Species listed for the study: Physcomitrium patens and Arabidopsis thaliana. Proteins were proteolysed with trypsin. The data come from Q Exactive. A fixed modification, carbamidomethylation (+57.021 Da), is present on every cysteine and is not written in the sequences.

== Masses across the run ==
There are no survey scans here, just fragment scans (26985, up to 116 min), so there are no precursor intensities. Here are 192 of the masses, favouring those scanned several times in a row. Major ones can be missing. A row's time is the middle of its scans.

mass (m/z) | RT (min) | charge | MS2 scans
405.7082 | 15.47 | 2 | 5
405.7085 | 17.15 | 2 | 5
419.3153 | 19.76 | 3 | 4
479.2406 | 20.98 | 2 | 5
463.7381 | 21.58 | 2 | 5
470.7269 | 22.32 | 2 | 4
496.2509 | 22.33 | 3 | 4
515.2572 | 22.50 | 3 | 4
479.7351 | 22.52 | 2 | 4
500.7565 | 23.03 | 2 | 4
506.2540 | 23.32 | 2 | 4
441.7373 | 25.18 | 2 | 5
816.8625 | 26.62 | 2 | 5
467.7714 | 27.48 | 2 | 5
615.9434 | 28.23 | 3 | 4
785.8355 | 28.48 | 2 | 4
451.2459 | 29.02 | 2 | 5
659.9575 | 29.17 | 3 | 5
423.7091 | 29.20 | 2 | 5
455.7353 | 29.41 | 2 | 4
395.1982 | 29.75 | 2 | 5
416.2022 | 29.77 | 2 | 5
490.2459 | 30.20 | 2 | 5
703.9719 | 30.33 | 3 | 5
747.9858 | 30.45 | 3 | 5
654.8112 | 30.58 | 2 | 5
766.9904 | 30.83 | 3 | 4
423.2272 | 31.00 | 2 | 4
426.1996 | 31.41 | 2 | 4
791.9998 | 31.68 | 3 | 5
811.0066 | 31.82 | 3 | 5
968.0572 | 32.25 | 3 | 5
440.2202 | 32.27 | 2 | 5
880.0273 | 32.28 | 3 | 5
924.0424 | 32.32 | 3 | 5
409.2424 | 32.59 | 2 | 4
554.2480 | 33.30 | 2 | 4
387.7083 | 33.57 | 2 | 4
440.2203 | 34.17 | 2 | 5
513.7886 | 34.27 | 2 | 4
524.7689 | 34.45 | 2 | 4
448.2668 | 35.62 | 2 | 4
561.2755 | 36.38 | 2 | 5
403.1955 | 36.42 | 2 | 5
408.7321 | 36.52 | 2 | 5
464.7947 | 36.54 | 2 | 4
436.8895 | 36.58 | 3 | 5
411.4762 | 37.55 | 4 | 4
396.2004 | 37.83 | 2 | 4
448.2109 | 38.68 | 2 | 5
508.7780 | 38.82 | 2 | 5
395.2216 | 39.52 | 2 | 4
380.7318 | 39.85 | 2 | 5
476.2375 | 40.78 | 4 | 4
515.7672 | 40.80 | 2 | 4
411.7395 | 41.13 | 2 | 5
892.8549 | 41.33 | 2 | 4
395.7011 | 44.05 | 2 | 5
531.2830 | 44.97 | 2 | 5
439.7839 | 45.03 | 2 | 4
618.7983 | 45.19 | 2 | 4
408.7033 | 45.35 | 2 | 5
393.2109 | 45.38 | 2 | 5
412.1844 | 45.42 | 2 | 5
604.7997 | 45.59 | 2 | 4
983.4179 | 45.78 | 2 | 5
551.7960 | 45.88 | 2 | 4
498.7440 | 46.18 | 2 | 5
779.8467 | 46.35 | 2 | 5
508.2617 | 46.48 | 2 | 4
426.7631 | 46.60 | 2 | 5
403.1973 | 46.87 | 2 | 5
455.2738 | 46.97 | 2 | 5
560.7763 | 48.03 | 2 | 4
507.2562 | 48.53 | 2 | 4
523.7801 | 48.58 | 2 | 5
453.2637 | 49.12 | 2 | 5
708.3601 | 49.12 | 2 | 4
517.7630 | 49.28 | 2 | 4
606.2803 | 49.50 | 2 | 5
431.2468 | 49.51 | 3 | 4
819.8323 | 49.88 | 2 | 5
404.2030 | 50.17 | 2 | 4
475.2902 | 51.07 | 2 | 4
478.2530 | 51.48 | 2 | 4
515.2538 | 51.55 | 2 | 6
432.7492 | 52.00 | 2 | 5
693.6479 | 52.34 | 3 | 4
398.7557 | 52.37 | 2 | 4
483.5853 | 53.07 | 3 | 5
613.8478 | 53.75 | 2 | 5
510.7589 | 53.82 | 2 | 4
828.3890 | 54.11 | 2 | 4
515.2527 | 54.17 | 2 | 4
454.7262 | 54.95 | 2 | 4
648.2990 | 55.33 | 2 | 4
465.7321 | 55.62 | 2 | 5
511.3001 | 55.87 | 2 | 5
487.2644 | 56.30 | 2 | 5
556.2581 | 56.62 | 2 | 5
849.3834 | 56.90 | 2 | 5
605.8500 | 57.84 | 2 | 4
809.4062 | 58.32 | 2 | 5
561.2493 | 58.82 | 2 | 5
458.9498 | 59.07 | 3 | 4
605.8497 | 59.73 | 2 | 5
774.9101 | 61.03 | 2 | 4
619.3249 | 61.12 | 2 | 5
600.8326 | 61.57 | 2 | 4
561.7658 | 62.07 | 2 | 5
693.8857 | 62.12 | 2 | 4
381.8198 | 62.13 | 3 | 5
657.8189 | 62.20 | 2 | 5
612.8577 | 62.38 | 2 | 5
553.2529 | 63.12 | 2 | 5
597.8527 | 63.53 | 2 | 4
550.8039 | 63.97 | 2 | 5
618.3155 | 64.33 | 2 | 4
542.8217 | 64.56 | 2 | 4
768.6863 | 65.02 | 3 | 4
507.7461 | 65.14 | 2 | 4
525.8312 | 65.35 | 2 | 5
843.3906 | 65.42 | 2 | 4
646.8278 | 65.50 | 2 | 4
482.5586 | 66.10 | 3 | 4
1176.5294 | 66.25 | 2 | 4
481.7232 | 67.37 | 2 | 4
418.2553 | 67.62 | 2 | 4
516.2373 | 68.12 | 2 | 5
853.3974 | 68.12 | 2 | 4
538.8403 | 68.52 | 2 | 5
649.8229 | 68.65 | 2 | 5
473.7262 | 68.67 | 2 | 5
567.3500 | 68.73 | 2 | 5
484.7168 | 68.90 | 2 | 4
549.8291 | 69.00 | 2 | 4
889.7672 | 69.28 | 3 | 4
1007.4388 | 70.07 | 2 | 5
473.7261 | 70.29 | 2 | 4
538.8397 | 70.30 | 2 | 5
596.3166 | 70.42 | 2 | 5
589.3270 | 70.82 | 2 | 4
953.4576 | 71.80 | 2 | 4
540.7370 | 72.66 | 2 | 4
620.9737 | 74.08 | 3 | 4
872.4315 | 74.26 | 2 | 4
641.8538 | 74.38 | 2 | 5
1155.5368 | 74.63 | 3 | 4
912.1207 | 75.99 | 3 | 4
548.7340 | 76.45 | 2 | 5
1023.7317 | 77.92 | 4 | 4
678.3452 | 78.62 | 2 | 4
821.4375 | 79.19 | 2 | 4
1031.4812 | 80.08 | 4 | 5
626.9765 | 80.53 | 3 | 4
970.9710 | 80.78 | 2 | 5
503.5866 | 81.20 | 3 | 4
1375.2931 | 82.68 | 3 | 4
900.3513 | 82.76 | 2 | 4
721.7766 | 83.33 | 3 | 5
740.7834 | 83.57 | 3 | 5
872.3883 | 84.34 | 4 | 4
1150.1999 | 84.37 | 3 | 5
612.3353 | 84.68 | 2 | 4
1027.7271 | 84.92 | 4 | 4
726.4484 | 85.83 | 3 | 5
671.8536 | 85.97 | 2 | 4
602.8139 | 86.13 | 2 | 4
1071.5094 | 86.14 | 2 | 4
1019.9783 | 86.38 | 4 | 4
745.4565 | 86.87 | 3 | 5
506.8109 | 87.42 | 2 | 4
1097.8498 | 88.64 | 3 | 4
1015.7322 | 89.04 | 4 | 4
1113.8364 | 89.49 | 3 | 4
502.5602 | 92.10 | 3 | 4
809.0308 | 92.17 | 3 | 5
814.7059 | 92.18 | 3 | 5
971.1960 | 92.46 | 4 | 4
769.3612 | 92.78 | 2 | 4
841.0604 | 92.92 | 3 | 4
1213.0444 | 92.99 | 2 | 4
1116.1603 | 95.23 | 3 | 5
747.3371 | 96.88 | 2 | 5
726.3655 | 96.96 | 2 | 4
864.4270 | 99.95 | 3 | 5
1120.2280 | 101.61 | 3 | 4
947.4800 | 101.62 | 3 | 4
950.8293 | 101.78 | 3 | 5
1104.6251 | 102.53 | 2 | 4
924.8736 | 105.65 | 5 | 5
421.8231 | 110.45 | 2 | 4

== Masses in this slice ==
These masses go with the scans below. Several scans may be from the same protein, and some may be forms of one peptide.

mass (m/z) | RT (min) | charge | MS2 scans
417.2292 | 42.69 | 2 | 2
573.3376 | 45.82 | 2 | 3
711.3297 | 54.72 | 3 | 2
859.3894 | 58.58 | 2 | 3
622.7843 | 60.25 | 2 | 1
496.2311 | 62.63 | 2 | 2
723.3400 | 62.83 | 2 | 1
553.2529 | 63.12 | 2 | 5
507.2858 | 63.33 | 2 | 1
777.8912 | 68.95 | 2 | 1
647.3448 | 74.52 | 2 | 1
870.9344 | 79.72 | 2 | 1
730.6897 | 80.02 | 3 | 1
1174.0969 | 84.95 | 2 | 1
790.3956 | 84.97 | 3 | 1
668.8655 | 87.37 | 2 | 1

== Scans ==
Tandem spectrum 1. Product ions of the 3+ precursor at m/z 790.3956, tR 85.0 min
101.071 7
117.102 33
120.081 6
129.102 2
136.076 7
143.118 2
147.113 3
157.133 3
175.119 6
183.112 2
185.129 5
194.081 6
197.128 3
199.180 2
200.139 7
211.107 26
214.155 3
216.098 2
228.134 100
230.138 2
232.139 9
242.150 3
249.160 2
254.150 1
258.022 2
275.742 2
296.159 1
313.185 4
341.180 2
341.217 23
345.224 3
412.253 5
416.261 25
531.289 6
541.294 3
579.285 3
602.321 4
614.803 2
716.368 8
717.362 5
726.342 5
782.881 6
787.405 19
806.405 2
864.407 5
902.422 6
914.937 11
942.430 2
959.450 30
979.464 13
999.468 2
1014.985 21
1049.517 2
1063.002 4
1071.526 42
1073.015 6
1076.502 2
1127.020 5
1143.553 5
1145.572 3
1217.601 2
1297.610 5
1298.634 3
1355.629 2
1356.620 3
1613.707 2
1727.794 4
What each peak is: none made
Suggested sequence: unassigned

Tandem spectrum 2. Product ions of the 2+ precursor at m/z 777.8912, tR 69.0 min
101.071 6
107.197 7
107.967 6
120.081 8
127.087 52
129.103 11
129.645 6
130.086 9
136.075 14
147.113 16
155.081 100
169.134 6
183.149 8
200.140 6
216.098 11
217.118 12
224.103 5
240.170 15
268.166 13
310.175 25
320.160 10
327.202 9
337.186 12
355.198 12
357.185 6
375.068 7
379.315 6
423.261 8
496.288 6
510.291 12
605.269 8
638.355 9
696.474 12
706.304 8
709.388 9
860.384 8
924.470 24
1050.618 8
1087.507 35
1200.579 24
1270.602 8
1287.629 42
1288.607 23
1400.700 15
What each peak is:
147.113	y1
310.175	y2
423.261	y3
510.291	y4
638.355	y5
709.388	y6
924.470	y8
1087.507	y9
1200.579	y10
1287.629	y11
1400.700	y12
155.081	b2
268.166	b3
355.198	b4
129.103	y1-H2O
130.086	y1-NH3
1270.602	y11-NH3
337.186	b4-H2O
127.087	a2
240.170	a3
327.202	a4
216.098	int. SQ
101.071	Q immonium
136.075	Y immonium
Suggested sequence: GPLSLM[Dioxidation]SQAQSIYK
ID confidence: 90%
From: Eukaryotic aspartyl protease family protein (MOJ9.20, F4K5B9)

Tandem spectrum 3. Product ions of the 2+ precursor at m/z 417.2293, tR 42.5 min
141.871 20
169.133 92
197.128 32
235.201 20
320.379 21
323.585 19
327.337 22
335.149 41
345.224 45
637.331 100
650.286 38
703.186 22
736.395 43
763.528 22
What each peak is:
345.224	y3
637.331	y5
736.395	y6
197.128	b2
169.133	a2
Suggested sequence: PVYEAVR
ID confidence: 95%
From: Eukaryotic aspartyl protease family protein (MOJ9.20, F4K5B9)

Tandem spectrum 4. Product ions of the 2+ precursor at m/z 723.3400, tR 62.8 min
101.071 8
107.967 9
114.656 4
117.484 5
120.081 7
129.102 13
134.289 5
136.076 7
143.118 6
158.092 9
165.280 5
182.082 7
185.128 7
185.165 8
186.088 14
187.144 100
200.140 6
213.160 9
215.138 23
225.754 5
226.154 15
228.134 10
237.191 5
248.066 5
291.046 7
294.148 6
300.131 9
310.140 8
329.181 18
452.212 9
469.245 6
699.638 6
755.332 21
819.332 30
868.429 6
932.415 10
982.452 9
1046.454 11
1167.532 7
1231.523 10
What each peak is:
294.148	y2
452.212	y4
819.332	y7
932.415	y8
1046.454	y9
1231.523	y11
215.138	b2
329.181	b3
129.102	y1-H2O
755.332	y7-CH4SO
1167.532	y11-CH4SO
187.144	a2
158.092	int. NA-CO
186.088	int. NA
200.140	int. IN-CO
228.134	int. IN
300.131	int. NAN
120.081	F immonium
Suggested sequence: TINANIGM[Dioxidation]FGTM[Oxidation]K
ID confidence: 85%
Alternative assignments: something else (15%)
From: ATP synthase subunit b, chloroplastic (atpF, P56759)

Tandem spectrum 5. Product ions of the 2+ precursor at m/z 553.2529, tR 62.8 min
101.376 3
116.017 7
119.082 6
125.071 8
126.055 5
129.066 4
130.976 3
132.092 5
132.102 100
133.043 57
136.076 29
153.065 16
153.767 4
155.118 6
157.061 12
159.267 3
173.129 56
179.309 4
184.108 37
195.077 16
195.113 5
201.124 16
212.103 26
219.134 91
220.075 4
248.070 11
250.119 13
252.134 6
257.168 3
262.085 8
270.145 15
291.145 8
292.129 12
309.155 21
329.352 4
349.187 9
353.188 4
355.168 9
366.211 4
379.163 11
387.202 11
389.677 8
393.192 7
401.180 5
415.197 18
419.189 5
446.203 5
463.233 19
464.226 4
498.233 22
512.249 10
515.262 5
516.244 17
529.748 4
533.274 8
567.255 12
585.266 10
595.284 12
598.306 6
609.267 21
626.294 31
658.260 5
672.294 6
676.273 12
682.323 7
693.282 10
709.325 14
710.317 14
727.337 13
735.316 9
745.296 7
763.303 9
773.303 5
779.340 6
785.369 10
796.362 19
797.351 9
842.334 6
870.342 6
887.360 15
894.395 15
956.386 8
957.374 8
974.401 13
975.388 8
What each peak is:
132.102	y1
219.134	y2
379.163	y3
797.351	y7
894.395	y8
212.103	b2
309.155	b3
463.233	b5
626.294	b6
727.337	b7
887.360	b8
974.401	b9
201.124	y2-H2O
779.340	y7-H2O
195.077	b2-NH3
291.145	b3-H2O
292.129	b3-NH3
446.203	b5-NH3
609.267	b6-NH3
709.325	b7-H2O
710.317	b7-NH3
870.342	b8-NH3
956.386	b9-H2O
957.374	b9-NH3
184.108	a2
195.113	int. PP
220.075	int. CS-CO
248.070	int. CS
252.134	int. PPG
262.085	int. TC
349.187	int. PPPG
415.197	int. PPGY
419.189	int. PGYT
512.249	int. PPPGY
516.244	int. PPGYT
676.273	int. PPGYTC
133.043	C(cam) immonium
136.076	Y immonium
Suggested sequence: NPPPGYTCSI
ID confidence: 99%
From: Bifunctional inhibitor/plant lipid transfer protein/seed storage helical domain-containing protein (AN1_LOCUS7698, A0A654ESF6)

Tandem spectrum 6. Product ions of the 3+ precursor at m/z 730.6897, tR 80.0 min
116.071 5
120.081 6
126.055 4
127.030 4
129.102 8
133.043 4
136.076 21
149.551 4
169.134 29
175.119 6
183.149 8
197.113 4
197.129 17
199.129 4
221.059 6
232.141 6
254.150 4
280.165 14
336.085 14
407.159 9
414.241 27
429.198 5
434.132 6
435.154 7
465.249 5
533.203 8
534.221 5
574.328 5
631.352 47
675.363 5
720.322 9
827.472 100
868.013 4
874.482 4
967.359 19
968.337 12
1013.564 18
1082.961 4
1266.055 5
What each peak is:
175.119	y1
232.141	y2
574.328	y6
631.352	y7
827.472	y9
414.241	y9^2
1013.564	y11
221.059	b2
336.085	b3
435.154	b4
534.221	b5
967.359	b9
407.159	a4
169.134	int. VP-CO
197.129	int. VP
254.150	int. PVG
429.198	int. DVVD
434.132	int. DM[Oxidation]GN
Suggested sequence: GM[Dioxidation]DVVDM[Oxidation]GNPLSVPVGGATLGR
ID confidence: 85%
Alternative assignments: something else (15%)
From: ATP synthase subunit beta, chloroplastic (atpB, P19366)

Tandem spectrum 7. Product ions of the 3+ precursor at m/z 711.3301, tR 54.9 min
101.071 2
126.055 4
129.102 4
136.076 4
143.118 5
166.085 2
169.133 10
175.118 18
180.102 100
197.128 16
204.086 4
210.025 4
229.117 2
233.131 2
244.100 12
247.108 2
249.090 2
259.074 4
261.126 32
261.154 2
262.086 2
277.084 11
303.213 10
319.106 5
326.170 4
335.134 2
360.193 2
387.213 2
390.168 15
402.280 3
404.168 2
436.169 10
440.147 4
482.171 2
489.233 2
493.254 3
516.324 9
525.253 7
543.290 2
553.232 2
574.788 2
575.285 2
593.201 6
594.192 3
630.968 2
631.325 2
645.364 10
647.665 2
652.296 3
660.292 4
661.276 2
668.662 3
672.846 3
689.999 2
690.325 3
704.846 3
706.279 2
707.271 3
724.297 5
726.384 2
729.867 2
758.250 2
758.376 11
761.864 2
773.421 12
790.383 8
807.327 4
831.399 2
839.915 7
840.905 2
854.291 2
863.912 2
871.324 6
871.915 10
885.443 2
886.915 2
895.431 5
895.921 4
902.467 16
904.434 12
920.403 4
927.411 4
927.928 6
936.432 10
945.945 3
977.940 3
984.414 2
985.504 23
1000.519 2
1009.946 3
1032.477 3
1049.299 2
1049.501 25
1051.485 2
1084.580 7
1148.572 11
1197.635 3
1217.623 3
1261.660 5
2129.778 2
What each peak is:
175.118	y1
303.213	y2
402.280	y3
516.324	y4
645.364	y5
773.421	y6
387.213	y6^2
902.467	y7
1049.501	y8
525.253	y8^2
1148.572	y9
574.788	y9^2
1261.660	y10
631.325	y10^2
863.912	y14^2
1009.946	y16^2
871.324	b7
984.414	b8
885.443	y7-NH3
985.504	y8-CH4SO
1032.477	y8-NH3
493.254	y8-CH4SO^2
689.999	prec-CH4SO^3
335.134	int. YGN
360.193	int. LVM[Oxidation]
489.233	int. LVM[Oxidation]E
101.071	Q immonium
136.076	Y immonium
575.285	y9^2 iso1
Suggested sequence: LM[Dioxidation]EYGNMLVM[Oxidation]EQENVKR
ID confidence: 85%
Alternative assignments: something else (15%)
From: Ribulose bisphosphate carboxylase/oxygenase activase, chloroplastic (RCA, P10896)

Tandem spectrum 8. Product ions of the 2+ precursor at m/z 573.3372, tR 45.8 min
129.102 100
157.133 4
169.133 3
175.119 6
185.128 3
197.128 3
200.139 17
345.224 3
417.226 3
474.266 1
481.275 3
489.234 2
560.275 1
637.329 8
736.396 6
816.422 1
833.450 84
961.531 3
Relative to scan 3, this peptide measures about 312.22 Da heavier. Shared peaks include scan 3's y3, y5 and y6.
What each peak is:
175.119	y1
345.224	y3
474.266	y4
637.329	y5
736.396	y6
833.450	y7
417.226	y7^2
961.531	y8
481.275	y8^2
185.128	b2
816.422	y7-NH3
157.133	a2
169.133	int. PV-CO
197.128	int. PV
200.139	int. AK
489.234	int. PVYE
Suggested sequence: LAKPVYEAVR
ID confidence: 99%
From: Eukaryotic aspartyl protease family protein (MOJ9.20, F4K5B9)

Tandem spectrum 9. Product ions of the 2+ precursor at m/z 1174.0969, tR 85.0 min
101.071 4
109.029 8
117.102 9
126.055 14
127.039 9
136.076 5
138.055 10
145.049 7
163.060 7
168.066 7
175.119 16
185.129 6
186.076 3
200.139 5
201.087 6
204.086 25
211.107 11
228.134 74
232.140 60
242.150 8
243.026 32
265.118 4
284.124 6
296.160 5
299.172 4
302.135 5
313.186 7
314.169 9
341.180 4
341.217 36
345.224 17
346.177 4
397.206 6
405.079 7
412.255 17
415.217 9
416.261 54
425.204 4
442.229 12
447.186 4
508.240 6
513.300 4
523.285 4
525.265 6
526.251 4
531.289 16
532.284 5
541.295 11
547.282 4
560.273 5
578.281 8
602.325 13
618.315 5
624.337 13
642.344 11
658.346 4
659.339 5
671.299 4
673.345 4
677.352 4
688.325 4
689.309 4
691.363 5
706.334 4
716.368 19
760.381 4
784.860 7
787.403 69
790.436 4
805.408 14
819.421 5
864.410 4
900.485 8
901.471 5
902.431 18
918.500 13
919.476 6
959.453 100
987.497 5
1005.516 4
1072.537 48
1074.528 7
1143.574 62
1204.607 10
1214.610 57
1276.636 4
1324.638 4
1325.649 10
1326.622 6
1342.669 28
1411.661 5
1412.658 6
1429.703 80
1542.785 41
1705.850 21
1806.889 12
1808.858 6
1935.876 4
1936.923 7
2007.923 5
What each peak is:
175.119	y1
232.140	y2
345.224	y3
416.261	y4
531.289	y5
602.325	y6
716.368	y7
787.403	y8
902.431	y9
959.453	y10
1072.537	y11
1143.574	y12
1214.610	y13
1342.669	y14
1429.703	y15
1542.785	y16
1705.850	y17
1806.889	y18
228.134	b2
341.217	b3
412.255	b4
541.295	b5
642.344	b6
805.408	b7
918.500	b8
1005.516	b9
1325.649	y14-NH3
211.107	b2-NH3
523.285	b5-H2O
624.337	b6-H2O
900.485	b8-H2O
901.471	b8-NH3
200.139	a2
513.300	a5
185.129	int. LA
201.087	int. AE
242.150	int. QL
265.118	int. TY
284.124	int. AET-H2O
296.160	int. LAE-H2O
302.135	int. AET
313.186	int. QLA
314.169	int. LAE
415.217	int. LAET
442.229	int. QLAE
101.071	Q immonium
136.076	Y immonium
Suggested sequence: VQLAETYLSQAALGDANADAIGR
ID confidence: 99%
From: Ribulose bisphosphate carboxylase/oxygenase activase, chloroplastic (RCA, P10896)

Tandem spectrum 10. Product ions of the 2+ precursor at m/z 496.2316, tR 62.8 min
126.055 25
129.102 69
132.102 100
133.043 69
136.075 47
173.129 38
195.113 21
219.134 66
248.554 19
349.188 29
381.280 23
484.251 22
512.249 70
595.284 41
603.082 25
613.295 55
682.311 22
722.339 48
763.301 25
Against scan 5, this peptide measures about 114.04 Da lighter. Shared peaks include scan 5's y1 and y2. Shifted by that mass: that scan's b3 to 195.113 (b2 here), b5 to 349.188 (b4 here), b6 to 512.249 (b5 here), b7 to 613.295 (b6 here).
What each peak is:
132.102	y1
219.134	y2
195.113	b2
349.188	b4
512.249	b5
613.295	b6
595.284	b6-H2O
484.251	a5
133.043	C(cam) immonium
136.075	Y immonium
Suggested sequence: PPPGYTCSI
ID confidence: 99%
From: Bifunctional inhibitor/plant lipid transfer protein/seed storage helical domain-containing protein (AN1_LOCUS7698, A0A654ESF6)

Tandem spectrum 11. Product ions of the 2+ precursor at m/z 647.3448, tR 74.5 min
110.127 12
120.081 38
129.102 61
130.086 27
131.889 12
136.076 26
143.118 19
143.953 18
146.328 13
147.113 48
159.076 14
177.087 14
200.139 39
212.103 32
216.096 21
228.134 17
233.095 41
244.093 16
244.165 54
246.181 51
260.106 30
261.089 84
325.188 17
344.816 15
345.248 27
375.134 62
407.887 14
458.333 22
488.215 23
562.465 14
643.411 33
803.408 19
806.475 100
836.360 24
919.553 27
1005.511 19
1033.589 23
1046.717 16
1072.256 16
What each peak is:
147.113	y1
246.181	y2
345.248	y3
458.333	y4
643.411	y6
806.475	y7
919.553	y8
261.089	b2
375.134	b3
488.215	b4
836.360	b7
129.102	y1-H2O
130.086	y1-NH3
233.095	a2
200.139	int. NI-CO
212.103	int. PN
228.134	int. NI
325.188	int. PNI
136.076	Y immonium
Suggested sequence: M[Dioxidation]PNIYNALVVK
ID confidence: 90%
From: ATP synthase subunit beta, chloroplastic (atpB, P19366)

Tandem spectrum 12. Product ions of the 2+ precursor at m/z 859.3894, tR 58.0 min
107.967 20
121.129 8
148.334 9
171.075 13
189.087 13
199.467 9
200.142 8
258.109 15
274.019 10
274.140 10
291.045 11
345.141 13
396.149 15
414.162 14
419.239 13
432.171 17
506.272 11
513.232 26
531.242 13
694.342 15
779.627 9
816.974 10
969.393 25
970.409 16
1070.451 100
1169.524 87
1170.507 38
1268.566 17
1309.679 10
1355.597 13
What each peak is:
419.239	y3
506.272	y4
694.342	y6
969.393	y8
1070.451	y9
1169.524	y10
189.087	b2
171.075	b2-H2O
258.109	b3-H2O
345.141	b4-H2O
432.171	b5-H2O
531.242	b6-H2O
274.140	int. SSV
Suggested sequence: STSSSVVTCDTSSPFR
ID confidence: 90%
From: Receptor-like protein 51 (RLP51, Q9SN38)

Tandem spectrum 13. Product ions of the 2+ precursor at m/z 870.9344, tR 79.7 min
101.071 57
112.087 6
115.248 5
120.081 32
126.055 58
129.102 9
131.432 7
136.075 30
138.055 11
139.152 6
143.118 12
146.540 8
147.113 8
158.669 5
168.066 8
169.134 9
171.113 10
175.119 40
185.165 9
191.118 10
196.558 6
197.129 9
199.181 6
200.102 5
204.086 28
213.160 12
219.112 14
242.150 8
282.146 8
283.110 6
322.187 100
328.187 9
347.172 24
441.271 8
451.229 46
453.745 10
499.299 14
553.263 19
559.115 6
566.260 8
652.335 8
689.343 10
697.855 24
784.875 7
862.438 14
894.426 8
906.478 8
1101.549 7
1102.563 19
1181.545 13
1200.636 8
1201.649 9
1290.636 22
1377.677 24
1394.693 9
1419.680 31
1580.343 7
What each peak is:
175.119	y1
322.187	y2
451.229	y3
566.260	y4
906.478	y7
453.745	y7^2
1394.693	y11
697.855	y11^2
219.112	b2
347.172	b3
1290.636	b11
1419.680	b12
1181.545	y9-NH3
1377.677	y11-NH3
689.343	b6-NH3
191.118	a2
862.438	prec-NH3^2
169.134	int. PV-CO
197.129	int. PV
200.102	int. AQ
101.071	Q immonium
112.087	R-NH3 immonium
120.081	F immonium
136.075	Y immonium
Suggested sequence: FAQPVYEAIRDEFR
ID confidence: 99%
From: Aspartyl protease AED3 (AED3, O04496)

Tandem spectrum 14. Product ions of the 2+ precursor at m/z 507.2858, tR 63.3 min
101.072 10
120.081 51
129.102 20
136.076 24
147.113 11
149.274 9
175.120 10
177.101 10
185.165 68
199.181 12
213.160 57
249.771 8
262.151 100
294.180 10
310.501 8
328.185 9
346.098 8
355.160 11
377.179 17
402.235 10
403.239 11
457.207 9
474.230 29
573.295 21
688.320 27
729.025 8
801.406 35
What each peak is:
175.120	y1
262.151	y2
377.179	y3
474.230	y4
573.295	y5
688.320	y6
801.406	y7
213.160	b2
457.207	y4-NH3
185.165	a2
328.185	int. IDV
Suggested sequence: VLIDVPN[Deamidated]SR
ID confidence: 99%
From: Peptidase A1 domain-containing protein (At3g54400, A0A384KZH7)

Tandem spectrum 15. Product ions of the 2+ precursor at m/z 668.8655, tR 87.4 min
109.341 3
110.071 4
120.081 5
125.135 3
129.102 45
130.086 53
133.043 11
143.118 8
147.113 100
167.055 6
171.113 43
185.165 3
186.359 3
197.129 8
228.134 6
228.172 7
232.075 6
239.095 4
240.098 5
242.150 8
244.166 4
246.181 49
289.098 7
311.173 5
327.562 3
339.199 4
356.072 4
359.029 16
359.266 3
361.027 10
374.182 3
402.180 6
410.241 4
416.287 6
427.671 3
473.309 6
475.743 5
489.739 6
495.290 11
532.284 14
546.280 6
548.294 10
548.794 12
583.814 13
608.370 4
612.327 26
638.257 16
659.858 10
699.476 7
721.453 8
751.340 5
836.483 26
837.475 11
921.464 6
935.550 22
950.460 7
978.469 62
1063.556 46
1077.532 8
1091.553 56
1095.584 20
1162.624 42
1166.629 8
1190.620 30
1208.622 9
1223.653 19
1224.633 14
What each peak is:
147.113	y1
246.181	y2
359.266	y3
416.287	y4
473.309	y5
699.476	y7
836.483	y8
935.550	y9
1095.584	y10
548.294	y10^2
1166.629	y11
583.814	y11^2
1223.653	y12
612.327	y12^2
171.113	b2
242.150	b3
402.180	b4
638.257	b6
751.340	b7
978.469	b10
1091.553	b11
1190.620	b12
129.102	y1-H2O
130.086	y1-NH3
228.172	y2-H2O
143.118	a2
1063.556	a11
1162.624	a12
659.858	prec-H2O^2
228.134	int. LGG
232.075	int. AC
289.098	int. GAC
133.043	C(cam) immonium
548.794	y10^2 iso1
Suggested sequence: LGACVDLLGGLVK plus a sodium ion in place of a proton (+21.982 Da), site not determined
ID confidence: 90%
From: Bifunctional inhibitor/plant lipid transfer protein/seed storage helical domain-containing protein (AN1_LOCUS7698, A0A654ESF6)

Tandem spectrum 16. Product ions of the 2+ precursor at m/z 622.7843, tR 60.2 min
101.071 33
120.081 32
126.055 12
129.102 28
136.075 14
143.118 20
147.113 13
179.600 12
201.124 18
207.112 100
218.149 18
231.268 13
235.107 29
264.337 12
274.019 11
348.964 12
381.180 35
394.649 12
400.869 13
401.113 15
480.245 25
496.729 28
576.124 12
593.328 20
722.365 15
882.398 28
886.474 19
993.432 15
What each peak is:
147.113	y1
381.180	y3
480.245	y4
593.328	y5
722.365	y6
882.398	y7
235.107	b2
129.102	y1-H2O
496.729	y8-H2O^2
993.432	b8-H2O
207.112	a2
101.071	Q immonium
120.081	F immonium
Suggested sequence: SFQCELVM[Oxidation]SK
ID confidence: 99%
From: Ribulose bisphosphate carboxylase/oxygenase activase, chloroplastic (LOC112292188, A0A2K1JCZ6, Physcomitrium patens)

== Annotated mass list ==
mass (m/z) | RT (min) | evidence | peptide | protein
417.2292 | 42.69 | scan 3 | PVYEAVR | MOJ9.20
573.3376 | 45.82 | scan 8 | LAKPVYEAVR | MOJ9.20
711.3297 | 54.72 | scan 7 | LM[Dioxidation]EYGNMLVM[Oxidation]EQENVKR | RCA
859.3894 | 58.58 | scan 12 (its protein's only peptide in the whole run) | STSSSVVTCDTSSPFR | RLP51 (rests on one peptide)
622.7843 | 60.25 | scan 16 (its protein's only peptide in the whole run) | SFQCELVM[Oxidation]SK | Ribulose bisphosphate carboxylase/oxygenase activase, chloroplastic (A0A2K1JCZ6) (rests on one peptide)
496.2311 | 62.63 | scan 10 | PPPGYTCSI | Bifunctional inhibitor/plant lipid transfer protein/seed storage helical domain-containing protein (A0A654ESF6)
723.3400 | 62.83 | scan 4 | TINANIGM[Dioxidation]FGTM[Oxidation]K | atpF
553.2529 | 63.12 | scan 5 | NPPPGYTCSI | Bifunctional inhibitor/plant lipid transfer protein/seed storage helical domain-containing protein (A0A654ESF6)
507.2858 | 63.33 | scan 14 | VLIDVPN[Deamidated]SR | Peptidase A1 domain-containing protein (A0A384KZH7)
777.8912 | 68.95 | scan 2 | GPLSLM[Dioxidation]SQAQSIYK | MOJ9.20
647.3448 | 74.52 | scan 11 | M[Dioxidation]PNIYNALVVK | atpB
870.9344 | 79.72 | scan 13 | FAQPVYEAIRDEFR | AED3
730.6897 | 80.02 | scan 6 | GM[Dioxidation]DVVDM[Oxidation]GNPLSVPVGGATLGR | atpB
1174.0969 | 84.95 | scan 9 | VQLAETYLSQAALGDANADAIGR | RCA
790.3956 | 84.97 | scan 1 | no label | -
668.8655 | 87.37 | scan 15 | LGACVDLLGGLVK + a sodium ion in place of a proton (+21.982 Da) (site open) | Bifunctional inhibitor/plant lipid transfer protein/seed storage helical domain-containing protein (A0A654ESF6)

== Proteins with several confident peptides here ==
- Scans 2, 3 and 8: 3 peptides of Eukaryotic aspartyl protease family protein (MOJ9.20, F4K5B9). These scans cover residues 242-255 and 342-351 of its 455 residues.
- Scans 5, 10 and 15: 3 peptides of Bifunctional inhibitor/plant lipid transfer protein/seed storage helical domain-containing protein (AN1_LOCUS7698, A0A654ESF6). These scans cover residues 215-227 and 282-291 of its 291 residues.
- Scans 6 and 11: 2 peptides of ATP synthase subunit beta, chloroplastic (atpB, P19366). These scans cover residues 40-50 and 88-109 of its 498 residues.
- Scans 7 and 9: 2 peptides of Ribulose bisphosphate carboxylase/oxygenase activase, chloroplastic (RCA, P10896). These scans cover residues 393-432 of its 474 residues.